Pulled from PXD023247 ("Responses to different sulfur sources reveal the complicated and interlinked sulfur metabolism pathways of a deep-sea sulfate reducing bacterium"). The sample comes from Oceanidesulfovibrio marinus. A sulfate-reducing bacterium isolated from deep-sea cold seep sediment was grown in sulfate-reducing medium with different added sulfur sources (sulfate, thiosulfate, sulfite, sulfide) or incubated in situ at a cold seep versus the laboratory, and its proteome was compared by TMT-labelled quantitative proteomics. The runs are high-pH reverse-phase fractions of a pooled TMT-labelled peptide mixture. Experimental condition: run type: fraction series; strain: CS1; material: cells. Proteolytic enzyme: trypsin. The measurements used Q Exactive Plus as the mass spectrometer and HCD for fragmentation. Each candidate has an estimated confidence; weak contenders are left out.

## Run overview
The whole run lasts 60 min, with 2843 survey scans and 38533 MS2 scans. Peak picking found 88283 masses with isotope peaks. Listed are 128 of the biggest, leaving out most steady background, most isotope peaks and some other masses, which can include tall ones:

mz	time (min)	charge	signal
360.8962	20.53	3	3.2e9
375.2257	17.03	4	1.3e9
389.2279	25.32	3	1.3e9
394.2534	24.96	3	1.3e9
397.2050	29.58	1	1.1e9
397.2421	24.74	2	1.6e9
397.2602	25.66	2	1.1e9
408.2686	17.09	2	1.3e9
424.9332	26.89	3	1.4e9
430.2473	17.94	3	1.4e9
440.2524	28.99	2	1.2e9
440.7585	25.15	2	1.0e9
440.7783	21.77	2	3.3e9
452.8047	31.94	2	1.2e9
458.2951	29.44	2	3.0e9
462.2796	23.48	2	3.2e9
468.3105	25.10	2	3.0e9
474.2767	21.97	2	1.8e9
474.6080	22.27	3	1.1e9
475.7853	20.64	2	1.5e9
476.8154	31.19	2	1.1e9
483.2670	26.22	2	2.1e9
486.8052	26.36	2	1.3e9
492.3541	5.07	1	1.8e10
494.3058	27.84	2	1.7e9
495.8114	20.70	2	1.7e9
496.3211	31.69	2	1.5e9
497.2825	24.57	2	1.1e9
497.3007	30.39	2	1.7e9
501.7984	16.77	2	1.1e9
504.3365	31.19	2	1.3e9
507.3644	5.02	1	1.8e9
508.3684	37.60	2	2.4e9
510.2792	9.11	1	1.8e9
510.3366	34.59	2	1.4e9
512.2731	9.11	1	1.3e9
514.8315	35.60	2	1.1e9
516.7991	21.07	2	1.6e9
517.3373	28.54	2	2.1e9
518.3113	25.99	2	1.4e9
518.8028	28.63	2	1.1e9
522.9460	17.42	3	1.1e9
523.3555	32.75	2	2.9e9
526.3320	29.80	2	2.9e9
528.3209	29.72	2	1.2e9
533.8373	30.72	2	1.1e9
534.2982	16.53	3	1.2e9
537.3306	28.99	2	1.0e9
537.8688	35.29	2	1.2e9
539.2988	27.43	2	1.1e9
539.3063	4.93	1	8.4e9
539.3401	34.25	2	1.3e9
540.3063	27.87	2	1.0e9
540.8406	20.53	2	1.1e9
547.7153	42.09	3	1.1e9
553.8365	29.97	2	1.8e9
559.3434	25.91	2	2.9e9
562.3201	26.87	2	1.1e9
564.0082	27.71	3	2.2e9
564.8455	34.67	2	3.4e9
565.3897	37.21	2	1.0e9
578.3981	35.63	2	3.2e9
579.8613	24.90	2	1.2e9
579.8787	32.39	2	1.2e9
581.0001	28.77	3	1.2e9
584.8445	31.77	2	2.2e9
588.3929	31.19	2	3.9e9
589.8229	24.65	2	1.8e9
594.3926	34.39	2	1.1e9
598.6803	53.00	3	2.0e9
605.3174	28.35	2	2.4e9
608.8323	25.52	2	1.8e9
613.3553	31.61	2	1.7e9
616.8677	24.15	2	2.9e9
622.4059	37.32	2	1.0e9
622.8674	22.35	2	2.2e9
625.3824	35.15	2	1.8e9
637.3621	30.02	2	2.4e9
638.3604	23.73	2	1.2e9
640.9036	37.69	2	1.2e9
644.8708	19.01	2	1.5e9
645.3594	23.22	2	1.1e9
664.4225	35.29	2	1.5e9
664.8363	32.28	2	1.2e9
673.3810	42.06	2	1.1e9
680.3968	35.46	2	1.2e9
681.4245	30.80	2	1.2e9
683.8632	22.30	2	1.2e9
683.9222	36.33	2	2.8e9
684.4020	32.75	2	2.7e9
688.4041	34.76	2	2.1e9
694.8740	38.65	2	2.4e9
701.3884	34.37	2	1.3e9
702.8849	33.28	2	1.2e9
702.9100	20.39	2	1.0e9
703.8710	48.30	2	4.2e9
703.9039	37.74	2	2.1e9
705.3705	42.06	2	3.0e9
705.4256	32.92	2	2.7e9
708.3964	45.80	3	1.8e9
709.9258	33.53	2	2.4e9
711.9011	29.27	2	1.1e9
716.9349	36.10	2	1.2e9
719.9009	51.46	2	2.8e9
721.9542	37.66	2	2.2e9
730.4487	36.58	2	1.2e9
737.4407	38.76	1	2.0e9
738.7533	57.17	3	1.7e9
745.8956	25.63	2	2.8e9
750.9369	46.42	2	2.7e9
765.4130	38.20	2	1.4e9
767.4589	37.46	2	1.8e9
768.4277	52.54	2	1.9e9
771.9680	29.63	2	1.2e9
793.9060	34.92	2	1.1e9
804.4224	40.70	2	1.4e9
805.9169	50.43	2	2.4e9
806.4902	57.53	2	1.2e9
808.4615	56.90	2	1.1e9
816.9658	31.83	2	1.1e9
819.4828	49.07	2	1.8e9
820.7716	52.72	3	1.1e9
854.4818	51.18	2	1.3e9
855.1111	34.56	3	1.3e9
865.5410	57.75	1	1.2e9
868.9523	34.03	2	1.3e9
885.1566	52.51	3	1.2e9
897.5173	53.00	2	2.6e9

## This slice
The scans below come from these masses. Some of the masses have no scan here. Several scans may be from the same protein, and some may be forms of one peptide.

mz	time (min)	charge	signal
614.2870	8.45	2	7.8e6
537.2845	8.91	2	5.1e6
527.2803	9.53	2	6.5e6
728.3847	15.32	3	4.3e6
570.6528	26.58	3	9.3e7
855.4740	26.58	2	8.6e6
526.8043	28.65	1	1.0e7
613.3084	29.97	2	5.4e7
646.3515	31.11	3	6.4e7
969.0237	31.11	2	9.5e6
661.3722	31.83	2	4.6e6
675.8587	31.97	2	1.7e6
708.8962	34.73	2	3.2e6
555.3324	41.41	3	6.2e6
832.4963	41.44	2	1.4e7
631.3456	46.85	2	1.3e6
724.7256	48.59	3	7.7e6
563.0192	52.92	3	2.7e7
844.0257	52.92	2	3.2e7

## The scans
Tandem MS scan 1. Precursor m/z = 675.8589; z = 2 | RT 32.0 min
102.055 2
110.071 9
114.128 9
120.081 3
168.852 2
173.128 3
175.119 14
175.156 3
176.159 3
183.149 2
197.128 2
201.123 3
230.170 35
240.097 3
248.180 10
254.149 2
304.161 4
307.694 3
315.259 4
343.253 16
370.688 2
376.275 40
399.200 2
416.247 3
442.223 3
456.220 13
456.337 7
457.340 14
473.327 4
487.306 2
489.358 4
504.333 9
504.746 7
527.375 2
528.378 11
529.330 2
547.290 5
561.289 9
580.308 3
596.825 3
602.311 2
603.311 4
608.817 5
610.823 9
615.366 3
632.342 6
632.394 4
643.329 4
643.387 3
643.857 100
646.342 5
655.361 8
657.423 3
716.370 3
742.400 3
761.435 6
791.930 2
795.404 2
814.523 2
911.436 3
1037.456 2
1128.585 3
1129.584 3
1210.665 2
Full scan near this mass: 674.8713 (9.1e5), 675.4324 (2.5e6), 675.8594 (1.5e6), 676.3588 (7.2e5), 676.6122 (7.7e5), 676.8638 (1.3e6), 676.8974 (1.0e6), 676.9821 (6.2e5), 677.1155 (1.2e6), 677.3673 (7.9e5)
Annotation: y1 +R 175.119 | y5 632.342 | b4-CH4SO 655.361 | p-CH4SO²⁺ 643.857 | cleaved tag 230.170
Candidate peptides:
- (tmt)-M(ox)LNDMNVLR (confidence 0.65)
- (tmt)-MLNDM(ox)NVLR (confidence 0.25)
Protein: Prepilin-type N-terminal cleavage/methylation domain-containing protein (DQK91_00620, A0A6P1ZL10)

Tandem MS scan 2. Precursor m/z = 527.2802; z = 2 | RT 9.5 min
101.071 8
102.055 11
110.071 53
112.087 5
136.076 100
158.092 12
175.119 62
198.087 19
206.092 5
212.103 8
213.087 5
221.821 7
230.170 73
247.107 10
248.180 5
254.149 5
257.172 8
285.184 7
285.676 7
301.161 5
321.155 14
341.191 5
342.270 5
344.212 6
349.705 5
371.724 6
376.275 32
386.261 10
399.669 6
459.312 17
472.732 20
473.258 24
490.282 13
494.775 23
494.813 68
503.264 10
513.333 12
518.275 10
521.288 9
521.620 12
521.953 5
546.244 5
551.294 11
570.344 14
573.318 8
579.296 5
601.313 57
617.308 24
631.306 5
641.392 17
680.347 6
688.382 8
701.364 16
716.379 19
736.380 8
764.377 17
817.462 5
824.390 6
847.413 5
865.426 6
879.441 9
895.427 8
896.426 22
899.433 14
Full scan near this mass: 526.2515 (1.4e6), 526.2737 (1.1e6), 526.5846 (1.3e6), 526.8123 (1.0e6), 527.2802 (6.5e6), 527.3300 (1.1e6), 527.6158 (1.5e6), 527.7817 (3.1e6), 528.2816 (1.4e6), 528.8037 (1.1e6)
Annotation: y1 +R 175.119 | y4 +NVY 551.294 | b3 +(tmt)-SGE 503.264 | b4 +N 617.308 | b5 +V 716.379 | b6 +Y 879.441 | y1-NH3 158.092 | y2-NH3 321.155 | a5 688.382 | p-H2O²⁺ 518.275 | immonium E 102.055 | immonium R-NH3 112.087 | immonium Y 136.076 | cleaved tag 230.170
Candidate peptides:
- (tmt)-SGENVYR (confidence 0.99)
Protein: Glycosyl transferase (DQK91_06405, A0A6P1ZM69)

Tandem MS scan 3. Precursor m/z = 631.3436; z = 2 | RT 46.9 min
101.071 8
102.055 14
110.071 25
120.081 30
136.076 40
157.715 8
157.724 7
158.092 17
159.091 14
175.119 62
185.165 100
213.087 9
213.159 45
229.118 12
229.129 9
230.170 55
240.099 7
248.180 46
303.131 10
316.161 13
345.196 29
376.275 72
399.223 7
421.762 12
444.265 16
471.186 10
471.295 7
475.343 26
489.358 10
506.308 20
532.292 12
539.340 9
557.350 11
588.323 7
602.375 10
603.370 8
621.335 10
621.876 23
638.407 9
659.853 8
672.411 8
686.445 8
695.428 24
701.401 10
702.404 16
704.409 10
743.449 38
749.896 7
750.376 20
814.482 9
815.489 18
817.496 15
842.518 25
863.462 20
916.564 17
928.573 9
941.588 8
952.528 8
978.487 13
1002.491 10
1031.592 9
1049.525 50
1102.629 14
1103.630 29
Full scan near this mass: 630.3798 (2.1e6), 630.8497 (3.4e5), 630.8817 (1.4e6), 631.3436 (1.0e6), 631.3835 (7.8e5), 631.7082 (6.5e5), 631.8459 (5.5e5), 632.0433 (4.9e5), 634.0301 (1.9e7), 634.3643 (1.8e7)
Annotation: y1 +R 175.119 | y4 +ALF 506.308 | y5 +D 621.335 | y6 +E 750.376 | y7 +I 863.462 | y8 +D 978.487 | y9 +A 1049.525 | b2 +LV 213.159 | b4 +AD 399.223 | y1-NH3 158.092 | a2 185.165 | immonium E 102.055 | immonium F 120.081
Candidate peptides:
- LVADIEDALFR (confidence 0.99)
Protein: Lactate utilization protein (E8L03_04905, A0ABX6NFD5)

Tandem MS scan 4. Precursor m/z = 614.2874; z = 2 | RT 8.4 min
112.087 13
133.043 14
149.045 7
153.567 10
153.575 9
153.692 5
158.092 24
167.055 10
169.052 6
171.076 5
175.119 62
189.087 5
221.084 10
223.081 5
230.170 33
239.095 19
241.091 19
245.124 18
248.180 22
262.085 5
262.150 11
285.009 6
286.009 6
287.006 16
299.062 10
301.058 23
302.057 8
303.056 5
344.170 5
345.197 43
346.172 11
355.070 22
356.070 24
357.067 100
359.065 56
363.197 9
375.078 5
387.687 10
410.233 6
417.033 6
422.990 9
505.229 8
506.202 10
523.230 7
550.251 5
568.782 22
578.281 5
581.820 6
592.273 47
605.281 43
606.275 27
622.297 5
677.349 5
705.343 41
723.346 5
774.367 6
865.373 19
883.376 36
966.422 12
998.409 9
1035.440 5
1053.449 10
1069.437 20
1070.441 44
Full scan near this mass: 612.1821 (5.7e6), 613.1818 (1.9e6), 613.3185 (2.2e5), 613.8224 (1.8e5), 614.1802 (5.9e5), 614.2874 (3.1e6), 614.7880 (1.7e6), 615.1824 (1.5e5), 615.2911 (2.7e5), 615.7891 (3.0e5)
Annotation: y1 +R 175.119 | y2 +S 262.150 | y3 +T 363.197 | y4 +C(cam) 523.230 | y5 +V 622.297 | y6 +T 723.346 | y7 +C(cam) 883.376 | b1 +(tmt)-D 345.197 | b2 +C(cam) 505.229 | b3 +T 606.275 | b4 +V 705.343 | b5 +C(cam) 865.373 | b6 +T 966.422 | b7 +S 1053.449 | y1-NH3 158.092 | y2-NH3 245.124 | y3-NH3 346.172 | y4-NH3 506.202 | b7-H2O 1035.440 | a3 578.281 | a4 677.349 | p-H2O²⁺ 605.281 | immonium R-NH3 112.087 | immonium C(cam) 133.043 | cleaved tag 230.170
Candidate peptides:
- (tmt)-DC(cam)TVC(cam)TSR (confidence 0.99)
Protein: Glycosyl transferase (DQK91_06405, A0A6P1ZM69)

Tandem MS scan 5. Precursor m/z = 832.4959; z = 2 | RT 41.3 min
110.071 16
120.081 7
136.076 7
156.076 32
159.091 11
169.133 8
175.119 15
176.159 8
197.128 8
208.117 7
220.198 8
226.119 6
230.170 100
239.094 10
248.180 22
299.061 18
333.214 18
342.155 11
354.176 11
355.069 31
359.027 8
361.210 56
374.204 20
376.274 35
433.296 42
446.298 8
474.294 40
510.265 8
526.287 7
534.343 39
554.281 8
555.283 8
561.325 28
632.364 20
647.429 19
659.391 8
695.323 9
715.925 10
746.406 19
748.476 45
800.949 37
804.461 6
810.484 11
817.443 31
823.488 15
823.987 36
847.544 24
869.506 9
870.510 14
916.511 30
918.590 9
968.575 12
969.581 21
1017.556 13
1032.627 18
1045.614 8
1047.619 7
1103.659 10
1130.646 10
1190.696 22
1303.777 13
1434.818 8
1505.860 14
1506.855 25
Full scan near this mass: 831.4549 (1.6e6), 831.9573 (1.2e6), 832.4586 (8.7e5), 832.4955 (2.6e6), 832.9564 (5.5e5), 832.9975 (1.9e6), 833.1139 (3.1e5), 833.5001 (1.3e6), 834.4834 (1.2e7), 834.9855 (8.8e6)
Annotation: y1 +K(tmt) 376.274 | y2 +G 433.296 | y3 +T 534.343 | y4 +L 647.429 | y5 +T 748.476 | y6 +V 847.544 | y7 +A 918.590 | y8 +N 1032.627 | y9 +A 1103.659 | y10 +S 1190.696 | y11 +L 1303.777 | b1 +(tmt)-M 361.210 | b2 +L 474.294 | b3 +S 561.325 | b4 +A 632.364 | b5 +N 746.406 | b6 +A 817.443 | b7 +V 916.511 | b8 +T 1017.556 | b9 +L 1130.646 | a1 333.214 | a2 446.298 | p-H2O²⁺ 823.488 | p-NH3²⁺ 823.987 | cleaved tag 230.170
Candidate peptides:
- (tmt)-MLSANAVTLTGK(tmt) (confidence 0.99)
Protein: Lactate utilization protein (E8L03_04905, A0ABX6NFD5)

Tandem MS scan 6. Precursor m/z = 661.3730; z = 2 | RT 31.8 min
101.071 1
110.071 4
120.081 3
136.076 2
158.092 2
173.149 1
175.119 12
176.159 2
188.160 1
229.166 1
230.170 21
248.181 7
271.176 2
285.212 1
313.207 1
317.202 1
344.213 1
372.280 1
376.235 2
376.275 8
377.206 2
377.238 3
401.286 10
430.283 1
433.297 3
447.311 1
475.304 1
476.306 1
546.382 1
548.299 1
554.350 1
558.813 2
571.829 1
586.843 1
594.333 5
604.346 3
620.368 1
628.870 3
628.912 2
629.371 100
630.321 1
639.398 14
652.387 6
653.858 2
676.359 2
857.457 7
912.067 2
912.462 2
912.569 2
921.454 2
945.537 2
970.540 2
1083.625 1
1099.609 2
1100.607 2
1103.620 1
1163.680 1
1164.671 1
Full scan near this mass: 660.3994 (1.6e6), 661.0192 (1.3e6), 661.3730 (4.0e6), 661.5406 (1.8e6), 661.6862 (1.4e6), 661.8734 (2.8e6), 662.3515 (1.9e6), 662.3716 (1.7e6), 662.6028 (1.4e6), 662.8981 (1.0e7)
Annotation: y1 +R 175.119 | y3 +LL 401.286 | y8 945.537 | b1 +(tmt)-M(ox) 377.206 | b6 921.454 | y1-NH3 158.092 | y2-NH3 271.176 | b3-CH4SO 554.350 | b6-CH4SO 857.457 | b7-CH4SO 970.540 | b8-CH4SO 1083.625 | p-CH4SO²⁺ 629.371 | immonium Q 101.071 | cleaved tag 230.170
Candidate peptides:
- (tmt)-M(ox)LQTSDLLR (confidence 0.90)
Protein: ABC transporter permease (DQK91_13210, A0A6P1ZF27)

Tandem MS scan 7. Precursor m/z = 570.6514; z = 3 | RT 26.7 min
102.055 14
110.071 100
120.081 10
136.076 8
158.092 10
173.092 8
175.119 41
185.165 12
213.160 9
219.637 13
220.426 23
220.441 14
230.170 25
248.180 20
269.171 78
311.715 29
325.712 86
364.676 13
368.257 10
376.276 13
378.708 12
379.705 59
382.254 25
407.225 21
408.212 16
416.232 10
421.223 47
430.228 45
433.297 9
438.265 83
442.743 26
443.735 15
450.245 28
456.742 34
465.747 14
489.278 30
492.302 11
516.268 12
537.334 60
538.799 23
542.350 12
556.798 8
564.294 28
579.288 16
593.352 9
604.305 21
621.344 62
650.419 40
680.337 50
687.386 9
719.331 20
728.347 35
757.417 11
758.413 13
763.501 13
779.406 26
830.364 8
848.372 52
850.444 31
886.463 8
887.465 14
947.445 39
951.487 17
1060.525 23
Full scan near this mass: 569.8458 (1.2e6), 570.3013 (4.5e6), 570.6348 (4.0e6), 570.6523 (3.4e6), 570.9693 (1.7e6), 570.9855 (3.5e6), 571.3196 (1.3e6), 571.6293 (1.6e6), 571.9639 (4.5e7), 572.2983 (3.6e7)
Annotation: y1 +R 175.119 | y4 +SQV 489.278 | y5 +D 604.305 | y6 +D 719.331 | y7 +E 848.372 | y8 +V 947.445 | y9 +L 1060.525 | b2 +(tmt)-AH 438.265 | b2²⁺ 219.637 | b3 +V 537.334 | b3²⁺ 269.171 | b4 +L 650.419 | b4²⁺ 325.712 | b5 +L 763.501 | b5²⁺ 382.254 | y1-NH3 158.092 | y7-H2O 830.364 | VL-CO internal 185.165 | VL internal 213.160 | immonium E 102.055 | immonium H 110.071 | cleaved tag 230.170
Candidate peptides:
- (tmt)-AHVLLVEDDSQVR (confidence 0.99)
Protein: Response regulator (DQK91_00685, A0A6P1ZPK3)
Probable second peptide in the scan: (tmt)-VYEHTAVTEAFGR [z=3] - y4 450.245 | b2 492.302 | y5 579.288 | b3 621.344 | y6 680.337 | y7 779.406 | y8 850.444 | y9 951.487

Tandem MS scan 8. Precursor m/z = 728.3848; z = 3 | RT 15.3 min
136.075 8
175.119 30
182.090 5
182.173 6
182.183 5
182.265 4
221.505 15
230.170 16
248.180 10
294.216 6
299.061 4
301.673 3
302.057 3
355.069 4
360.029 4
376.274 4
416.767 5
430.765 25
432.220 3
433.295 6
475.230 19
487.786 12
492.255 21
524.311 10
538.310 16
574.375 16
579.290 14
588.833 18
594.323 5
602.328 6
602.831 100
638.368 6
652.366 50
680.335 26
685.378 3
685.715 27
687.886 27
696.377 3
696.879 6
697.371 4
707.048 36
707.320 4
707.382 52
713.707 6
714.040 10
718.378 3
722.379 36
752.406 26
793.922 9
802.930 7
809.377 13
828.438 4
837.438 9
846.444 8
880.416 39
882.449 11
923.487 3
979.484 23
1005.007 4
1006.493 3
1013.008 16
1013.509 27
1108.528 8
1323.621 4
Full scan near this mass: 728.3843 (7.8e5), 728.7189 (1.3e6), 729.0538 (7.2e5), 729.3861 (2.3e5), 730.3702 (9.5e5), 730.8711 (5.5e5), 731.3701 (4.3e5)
Annotation: y1 +R 175.119 | y4 +PGY 492.255 | y5 +S 579.290 | y6 +T 680.335 | y7 +E 809.377 | y8 +A 880.416 | y9 +V 979.484 | y10 +E 1108.528 | y12 +NT 1323.621 | b1²⁺ +(tmt)-K(tmt) 294.216 | b4²⁺ +GSE 430.765 | b5²⁺ +N 487.786 | b6²⁺ +T 538.310 | b7²⁺ +E 602.831 | b8²⁺ +V 652.366 | b9²⁺ +A 687.886 | b10²⁺ +E 752.406 | b11²⁺ +T 802.930 | b12²⁺ +S 846.444 | b14²⁺ +PG 923.487 | b15²⁺ +Y 1005.007 | y4-NH3 475.230 | b7-NH3²⁺ 594.323 | b11-H2O²⁺ 793.922 | b12-H2O²⁺ 837.438 | p-H2O³⁺ 722.379 | immonium Y 136.075 | cleaved tag 230.170
Candidate peptides:
- (tmt)-K(tmt)GSENTEVAETSPGYR (confidence 0.99)
Protein: Glycosyltransferase (E8L03_13085, A0ABX6NGR1)

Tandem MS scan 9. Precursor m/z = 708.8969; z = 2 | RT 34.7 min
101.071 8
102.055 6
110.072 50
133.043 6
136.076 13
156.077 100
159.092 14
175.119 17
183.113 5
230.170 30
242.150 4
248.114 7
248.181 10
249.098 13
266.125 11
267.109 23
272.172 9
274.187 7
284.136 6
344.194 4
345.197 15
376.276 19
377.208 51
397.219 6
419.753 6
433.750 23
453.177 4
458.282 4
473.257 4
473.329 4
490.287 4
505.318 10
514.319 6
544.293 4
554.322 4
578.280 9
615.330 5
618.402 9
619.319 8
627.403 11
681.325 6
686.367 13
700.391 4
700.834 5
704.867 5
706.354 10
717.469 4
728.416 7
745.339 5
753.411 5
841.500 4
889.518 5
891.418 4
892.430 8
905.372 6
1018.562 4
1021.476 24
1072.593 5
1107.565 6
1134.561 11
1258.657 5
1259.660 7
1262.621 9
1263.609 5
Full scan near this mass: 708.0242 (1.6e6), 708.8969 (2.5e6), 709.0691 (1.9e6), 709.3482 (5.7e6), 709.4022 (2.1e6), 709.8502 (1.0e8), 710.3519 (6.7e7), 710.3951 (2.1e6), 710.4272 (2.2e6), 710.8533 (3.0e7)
Annotation: y1 +R 175.119 | y10 1072.593 | b1 +(tmt)-D 345.197 | b2 +Q 473.257 | b3 +A 544.293 | b4 +A 615.330 | b5 +L 728.416 | b6 +L 841.500 | immonium Q 101.071 | immonium C(cam) 133.043 | cleaved tag 230.170
Candidate peptides:
- (tmt)-DQAALLGAC(cam)LR (confidence 0.90)
Protein: Glycosyltransferase (E8L03_13085, A0ABX6NGR1)

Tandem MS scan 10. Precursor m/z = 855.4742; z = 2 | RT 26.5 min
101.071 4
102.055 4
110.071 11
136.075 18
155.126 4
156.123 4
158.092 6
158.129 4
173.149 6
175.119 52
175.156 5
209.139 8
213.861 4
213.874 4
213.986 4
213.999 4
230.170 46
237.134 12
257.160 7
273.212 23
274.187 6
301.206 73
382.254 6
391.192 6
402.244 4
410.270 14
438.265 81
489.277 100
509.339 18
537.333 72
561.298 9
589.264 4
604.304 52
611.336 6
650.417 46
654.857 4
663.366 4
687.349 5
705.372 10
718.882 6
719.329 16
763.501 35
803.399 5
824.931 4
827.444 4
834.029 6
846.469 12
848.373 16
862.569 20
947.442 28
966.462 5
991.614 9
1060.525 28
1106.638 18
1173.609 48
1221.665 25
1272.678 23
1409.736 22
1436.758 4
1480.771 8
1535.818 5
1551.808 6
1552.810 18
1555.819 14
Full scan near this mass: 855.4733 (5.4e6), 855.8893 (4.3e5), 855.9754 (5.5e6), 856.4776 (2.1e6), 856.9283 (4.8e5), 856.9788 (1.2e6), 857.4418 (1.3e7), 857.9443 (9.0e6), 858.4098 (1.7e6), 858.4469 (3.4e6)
Same neutral mass as scan 7, in a different charge state and at about the same time. The peaks in common include scan 7's b5, y1, y4, y5, y6, y7, y8 and y9.
Annotation: y1 +R 175.119 | y2 +V 274.187 | y3 +Q 402.244 | y4 +S 489.277 | y5 +D 604.304 | y6 +D 719.329 | y7 +E 848.373 | y8 +V 947.442 | y9 +L 1060.525 | y10 +L 1173.609 | y11 +V 1272.678 | y12 +H 1409.736 | y12²⁺ 705.372 | b1 +(tmt)-A 301.206 | b2 +H 438.265 | b3 +V 537.333 | b4 +L 650.417 | b5 +L 763.501 | b6 +V 862.569 | b7 +E 991.614 | b8 +D 1106.638 | b9 +D 1221.665 | b9²⁺ 611.336 | b10²⁺ +S 654.857 | b11 +Q 1436.758 | b11²⁺ 718.882 | b12 +V 1535.818 | y1-NH3 158.092 | y2-NH3 257.160 | a1 273.212 | a2 410.270 | a3 509.339 | p-H2O²⁺ 846.469 | HV-CO internal 209.139 | HV internal 237.134 | immonium Q 101.071 | immonium E 102.055 | immonium H 110.071 | cleaved tag 230.170
Candidate peptides:
- (tmt)-AHVLLVEDDSQVR (confidence 0.99)
Protein: Response regulator (DQK91_00685, A0A6P1ZPK3)

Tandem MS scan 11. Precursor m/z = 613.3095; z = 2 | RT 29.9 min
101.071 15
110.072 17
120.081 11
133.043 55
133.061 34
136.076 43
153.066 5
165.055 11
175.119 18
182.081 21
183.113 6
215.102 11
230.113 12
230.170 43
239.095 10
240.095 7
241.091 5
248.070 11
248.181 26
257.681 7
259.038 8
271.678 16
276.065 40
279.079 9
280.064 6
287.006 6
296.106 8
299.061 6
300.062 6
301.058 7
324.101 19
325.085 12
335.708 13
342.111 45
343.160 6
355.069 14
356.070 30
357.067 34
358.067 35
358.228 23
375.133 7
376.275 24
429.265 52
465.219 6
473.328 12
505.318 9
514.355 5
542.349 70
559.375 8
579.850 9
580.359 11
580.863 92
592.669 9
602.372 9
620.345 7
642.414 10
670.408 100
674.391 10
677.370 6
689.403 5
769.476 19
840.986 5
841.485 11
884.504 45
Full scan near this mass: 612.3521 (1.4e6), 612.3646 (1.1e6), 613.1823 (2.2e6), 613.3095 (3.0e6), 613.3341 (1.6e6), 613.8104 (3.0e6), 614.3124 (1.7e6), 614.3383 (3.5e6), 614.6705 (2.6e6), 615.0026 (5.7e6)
Annotation: y1 +Y 182.081 | y2 +C(cam) 342.111 | b1 +(tmt)-Q 358.228 | b2 +A 429.265 | b3 +L 542.349 | b4 +Q 670.408 | b5 +V 769.476 | b6 +D 884.504 | y2-H2O 324.101 | a3 514.355 | a4 642.414 | QVD internal 343.160 | VDC(cam) internal 375.133 | immonium Q 101.071 | immonium C(cam) 133.043 | immonium Y 136.076 | cleaved tag 230.170
Candidate peptides:
- (tmt)-QALQVDC(cam)Y (confidence 0.99)
Protein: Lactate utilization protein (E8L03_04905, A0ABX6NFD5)

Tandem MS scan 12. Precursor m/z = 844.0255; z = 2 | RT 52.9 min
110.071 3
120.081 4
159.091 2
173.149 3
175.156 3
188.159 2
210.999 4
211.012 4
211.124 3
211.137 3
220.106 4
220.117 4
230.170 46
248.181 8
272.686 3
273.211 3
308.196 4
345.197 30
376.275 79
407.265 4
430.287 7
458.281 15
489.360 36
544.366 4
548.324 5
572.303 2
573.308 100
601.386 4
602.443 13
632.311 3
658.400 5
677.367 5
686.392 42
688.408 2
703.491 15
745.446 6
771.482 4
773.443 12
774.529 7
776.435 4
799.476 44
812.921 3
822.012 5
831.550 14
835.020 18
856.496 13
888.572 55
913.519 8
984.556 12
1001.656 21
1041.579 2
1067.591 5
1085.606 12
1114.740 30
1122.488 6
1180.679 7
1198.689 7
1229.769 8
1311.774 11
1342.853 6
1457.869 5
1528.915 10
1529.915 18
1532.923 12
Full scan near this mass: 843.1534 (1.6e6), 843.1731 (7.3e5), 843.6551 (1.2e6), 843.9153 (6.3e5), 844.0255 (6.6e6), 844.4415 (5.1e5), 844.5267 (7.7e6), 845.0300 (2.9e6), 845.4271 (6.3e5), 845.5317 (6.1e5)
Annotation: y1 +K(tmt) 376.275 | y2 +I 489.360 | y3 +I 602.443 | y4 +T 703.491 | y5 +A 774.529 | y6 +G 831.550 | y7 +G 888.572 | y8 +L 1001.656 | y9 +L 1114.740 | y10 +D 1229.769 | y11 +L 1342.853 | b1 +(tmt)-D 345.197 | b2 +L 458.281 | b3 +D 573.308 | b4 +L 686.392 | b5 +L 799.476 | b6 +G 856.496 | b7 +G 913.519 | b8 +A 984.556 | b9 +T 1085.606 | b10 +I 1198.689 | b11 +I 1311.774 | b9-H2O 1067.591 | b10-H2O 1180.679 | a2 430.287 | a4 658.400 | a5 771.482 | p-H2O²⁺ 835.020 | cleaved tag 230.170
Candidate peptides:
- (tmt)-DLDLLGGATIIK(tmt) (confidence 0.99)
Protein: ABC transporter permease (DQK91_13210, A0A6P1ZF27)

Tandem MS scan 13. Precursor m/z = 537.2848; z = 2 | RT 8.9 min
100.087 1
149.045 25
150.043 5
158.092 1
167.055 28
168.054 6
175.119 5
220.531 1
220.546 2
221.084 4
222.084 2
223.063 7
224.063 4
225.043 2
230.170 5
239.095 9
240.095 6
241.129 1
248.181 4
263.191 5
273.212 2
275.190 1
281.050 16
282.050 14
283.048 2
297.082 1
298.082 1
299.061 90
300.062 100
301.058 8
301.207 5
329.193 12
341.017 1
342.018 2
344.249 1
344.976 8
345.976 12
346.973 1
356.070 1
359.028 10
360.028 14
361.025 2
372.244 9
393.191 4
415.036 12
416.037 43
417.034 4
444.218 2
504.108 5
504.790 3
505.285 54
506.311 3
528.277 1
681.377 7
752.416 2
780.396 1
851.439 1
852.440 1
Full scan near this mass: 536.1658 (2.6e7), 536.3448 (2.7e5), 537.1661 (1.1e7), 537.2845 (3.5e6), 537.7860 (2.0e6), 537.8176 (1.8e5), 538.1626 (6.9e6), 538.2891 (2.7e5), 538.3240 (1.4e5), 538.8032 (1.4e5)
Annotation: y1 +R 175.119 | y3 +AM(ox) 393.191 | b1 +(tmt)-A 301.207 | b2 +A 372.244 | b5 +PPN(deam) 681.377 | b6 +A 752.416 | y1-NH3 158.092 | y3-CH4SO 329.193 | y4-CH4SO 444.218 | a1 273.212 | a2 344.249 | p-CH4SO²⁺ 505.285 | p-H2O²⁺ 528.277 | cleaved tag 230.170
Candidate peptides:
- (tmt)-AAPPN(deam)AM(ox)R (confidence 0.60)
Protein: Lactate utilization protein (E8L03_04905, A0ABX6NFD5), if the peptide is right

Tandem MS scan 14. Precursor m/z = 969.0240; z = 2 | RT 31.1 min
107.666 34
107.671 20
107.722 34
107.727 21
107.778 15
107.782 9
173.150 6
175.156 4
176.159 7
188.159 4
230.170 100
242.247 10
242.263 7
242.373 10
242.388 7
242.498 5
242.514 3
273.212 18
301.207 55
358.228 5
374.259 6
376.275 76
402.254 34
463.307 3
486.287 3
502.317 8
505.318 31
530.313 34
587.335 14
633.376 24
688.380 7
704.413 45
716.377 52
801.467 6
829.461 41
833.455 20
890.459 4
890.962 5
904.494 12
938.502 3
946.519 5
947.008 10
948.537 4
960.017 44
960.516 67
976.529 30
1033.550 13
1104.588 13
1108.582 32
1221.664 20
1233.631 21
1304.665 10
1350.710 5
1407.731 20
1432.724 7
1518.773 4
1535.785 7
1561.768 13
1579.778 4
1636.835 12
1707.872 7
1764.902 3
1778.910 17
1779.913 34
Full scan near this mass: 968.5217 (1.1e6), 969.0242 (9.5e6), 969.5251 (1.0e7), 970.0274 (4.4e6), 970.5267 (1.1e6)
Annotation: y1 +K(tmt) 376.275 | y2 +E 505.318 | y3 +Q 633.376 | y4 +A 704.413 | y5 +E 833.455 | y6 +A 904.494 | y8 +FG 1108.582 | y9 +L 1221.664 | y10 +E 1350.710 | y11 +G 1407.731 | y12 +Q 1535.785 | y13 +T 1636.835 | b1 +(tmt)-A 301.207 | b2 +T 402.254 | b3 +Q 530.313 | b4 +G 587.335 | b5 +E 716.377 | b6 +L 829.461 | b7 +F 976.529 | b8 +G 1033.550 | b9 +A 1104.588 | b10 +E 1233.631 | b11 +A 1304.665 | b12 +Q 1432.724 | b13 +E 1561.768 | y12-NH3 1518.773 | a1 273.212 | a2 374.259 | a3 502.317 | a5 688.380 | a6 801.467 | a7 948.537 | p-H2O²⁺ 960.017 | p-NH3²⁺ 960.516 | cleaved tag 230.170
Candidate peptides:
- (tmt)-ATQGELFGAEAQEK(tmt) (confidence 0.99)
Protein: ABC transporter permease (DQK91_13210, A0A6P1ZF27)

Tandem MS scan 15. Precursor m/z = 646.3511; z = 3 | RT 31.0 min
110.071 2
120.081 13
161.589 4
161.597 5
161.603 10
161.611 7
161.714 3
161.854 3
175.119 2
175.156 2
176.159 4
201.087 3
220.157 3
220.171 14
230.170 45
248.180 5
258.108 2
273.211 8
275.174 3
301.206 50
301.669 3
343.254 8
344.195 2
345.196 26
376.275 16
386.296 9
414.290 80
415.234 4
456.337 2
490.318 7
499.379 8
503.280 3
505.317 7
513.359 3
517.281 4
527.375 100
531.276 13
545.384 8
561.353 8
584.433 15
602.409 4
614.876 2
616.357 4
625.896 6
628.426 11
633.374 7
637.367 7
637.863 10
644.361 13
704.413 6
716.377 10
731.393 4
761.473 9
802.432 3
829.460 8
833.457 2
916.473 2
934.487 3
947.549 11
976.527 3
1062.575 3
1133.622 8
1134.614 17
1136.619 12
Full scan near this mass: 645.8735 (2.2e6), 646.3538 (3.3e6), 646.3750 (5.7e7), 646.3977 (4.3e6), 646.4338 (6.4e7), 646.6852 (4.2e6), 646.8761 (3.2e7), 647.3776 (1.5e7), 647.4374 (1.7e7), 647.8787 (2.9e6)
The same neutral mass as scan 14, in a different charge state and at about the same time. Shared peaks include scan 14's b5, b6, b7, y1, y2, y3, y4 and y5.
Annotation: y1 +K(tmt) 376.275 | y2 +E 505.317 | y3 +Q 633.374 | y4 +A 704.413 | y5 +E 833.457 | b1 +(tmt)-A 301.206 | b5 716.377 | b6 +L 829.460 | b7 +F 976.527 | y4-NH3²⁺ 344.195 | a1 273.211 | GAE internal 258.108 | immonium F 120.081 | cleaved tag 230.170
Candidate peptides:
- (tmt)-ATQGELFGAEAQEK(tmt) (confidence 0.99)
Protein: ABC transporter permease (DQK91_13210, A0A6P1ZF27)
Probable second peptide in the scan: (tmt)-DWISANK(tmt) [z=2] - y2 490.318 | b2 531.276 | y3 561.353 | b3 644.361 | b4 731.393 | y5 761.473 | b5 802.432 | b6 916.473 | y6 947.549

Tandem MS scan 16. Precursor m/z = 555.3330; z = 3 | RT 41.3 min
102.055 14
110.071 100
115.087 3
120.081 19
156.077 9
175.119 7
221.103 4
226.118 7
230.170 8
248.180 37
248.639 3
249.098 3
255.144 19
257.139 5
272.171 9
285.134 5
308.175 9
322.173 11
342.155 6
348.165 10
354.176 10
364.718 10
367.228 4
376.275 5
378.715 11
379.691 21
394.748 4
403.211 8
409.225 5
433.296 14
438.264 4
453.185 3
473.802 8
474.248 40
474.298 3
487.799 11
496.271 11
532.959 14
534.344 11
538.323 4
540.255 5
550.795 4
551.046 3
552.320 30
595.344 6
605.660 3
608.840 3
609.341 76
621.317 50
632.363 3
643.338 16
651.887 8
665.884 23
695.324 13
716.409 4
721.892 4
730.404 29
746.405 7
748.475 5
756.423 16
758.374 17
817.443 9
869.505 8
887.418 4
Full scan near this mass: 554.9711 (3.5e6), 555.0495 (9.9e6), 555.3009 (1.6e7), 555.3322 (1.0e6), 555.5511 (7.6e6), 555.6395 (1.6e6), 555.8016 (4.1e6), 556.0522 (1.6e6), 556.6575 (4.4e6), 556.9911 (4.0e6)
The same neutral mass as scan 5, at another charge and at about the same time. The peaks in common include that scan's b2, b4, b5, b6, y1, y2, y3 and y5.
Annotation: y1 +K(tmt) 376.275 | y2 +G 433.296 | y3 +T 534.344 | y5 +TL 748.475 | b2 +(tmt)-ML 474.298 | b4 +SA 632.363 | b5 +N 746.405 | b6 +A 817.443 | cleaved tag 230.170
Candidate peptides:
- (tmt)-MLSANAVTLTGK(tmt) (confidence 0.90)
Protein: Lactate utilization protein (E8L03_04905, A0ABX6NFD5)

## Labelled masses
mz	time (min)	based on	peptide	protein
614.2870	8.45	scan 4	(tmt)-DC(cam)TVC(cam)TSR	Glycosyl transferase (A0A6P1ZM69)
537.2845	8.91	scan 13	(tmt)-AAPPN(deam)AM(ox)R (uncertain)	Lactate utilization protein (A0ABX6NFD5), if the peptide is right
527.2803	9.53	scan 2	(tmt)-SGENVYR	Glycosyl transferase (A0A6P1ZM69)
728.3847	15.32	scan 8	(tmt)-K(tmt)GSENTEVAETSPGYR	Glycosyltransferase (A0ABX6NGR1)
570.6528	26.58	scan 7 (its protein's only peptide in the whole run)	(tmt)-AHVLLVEDDSQVR	Response regulator (A0A6P1ZPK3) (rests on one peptide)
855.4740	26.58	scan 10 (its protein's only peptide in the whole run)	(tmt)-AHVLLVEDDSQVR	Response regulator (A0A6P1ZPK3) (rests on one peptide)
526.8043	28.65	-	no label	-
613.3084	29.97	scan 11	(tmt)-QALQVDC(cam)Y	Lactate utilization protein (A0ABX6NFD5)
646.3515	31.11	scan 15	(tmt)-ATQGELFGAEAQEK(tmt)	ABC transporter permease (A0A6P1ZF27)
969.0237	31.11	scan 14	(tmt)-ATQGELFGAEAQEK(tmt)	ABC transporter permease (A0A6P1ZF27)
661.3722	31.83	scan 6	(tmt)-M(ox)LQTSDLLR	ABC transporter permease (A0A6P1ZF27)
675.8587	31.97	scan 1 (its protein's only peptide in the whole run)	(tmt)-M(ox)LNDMNVLR (site uncertain)	Prepilin-type N-terminal cleavage/methylation domain-containing protein (A0A6P1ZL10) (rests on one peptide)
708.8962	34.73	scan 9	(tmt)-DQAALLGAC(cam)LR	Glycosyltransferase (A0ABX6NGR1)
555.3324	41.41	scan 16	(tmt)-MLSANAVTLTGK(tmt)	Lactate utilization protein (A0ABX6NFD5)
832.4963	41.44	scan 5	(tmt)-MLSANAVTLTGK(tmt)	Lactate utilization protein (A0ABX6NFD5)
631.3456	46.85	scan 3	LVADIEDALFR	Lactate utilization protein (A0ABX6NFD5)
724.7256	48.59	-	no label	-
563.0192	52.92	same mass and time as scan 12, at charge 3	(tmt)-DLDLLGGATIIK(tmt)	ABC transporter permease (A0A6P1ZF27)
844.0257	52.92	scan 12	(tmt)-DLDLLGGATIIK(tmt)	ABC transporter permease (A0A6P1ZF27)

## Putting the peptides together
- Scans 2 and 4: 2 peptides of Glycosyl transferase (DQK91_06405, A0A6P1ZM69). These scans cover residues 170-177 and 515-521 of its 589 residues.
- Scans 3, 5, 11 and 16: 3 peptides of Lactate utilization protein (E8L03_04905, A0ABX6NFD5). These scans cover residues 97-116 and 146-156 of its 217 residues. Scan 13 may belong here too.
- Scans 6, 12, 14 and 15: 3 peptides of ABC transporter permease (DQK91_13210, A0A6P1ZF27). These scans cover residues 1-9, 53-64 and 136-149 of its 396 residues.
- Scans 8 and 9: 2 peptides of Glycosyltransferase (E8L03_13085, A0ABX6NGR1). These scans cover residues 239-254 and 274-284 of its 538 residues.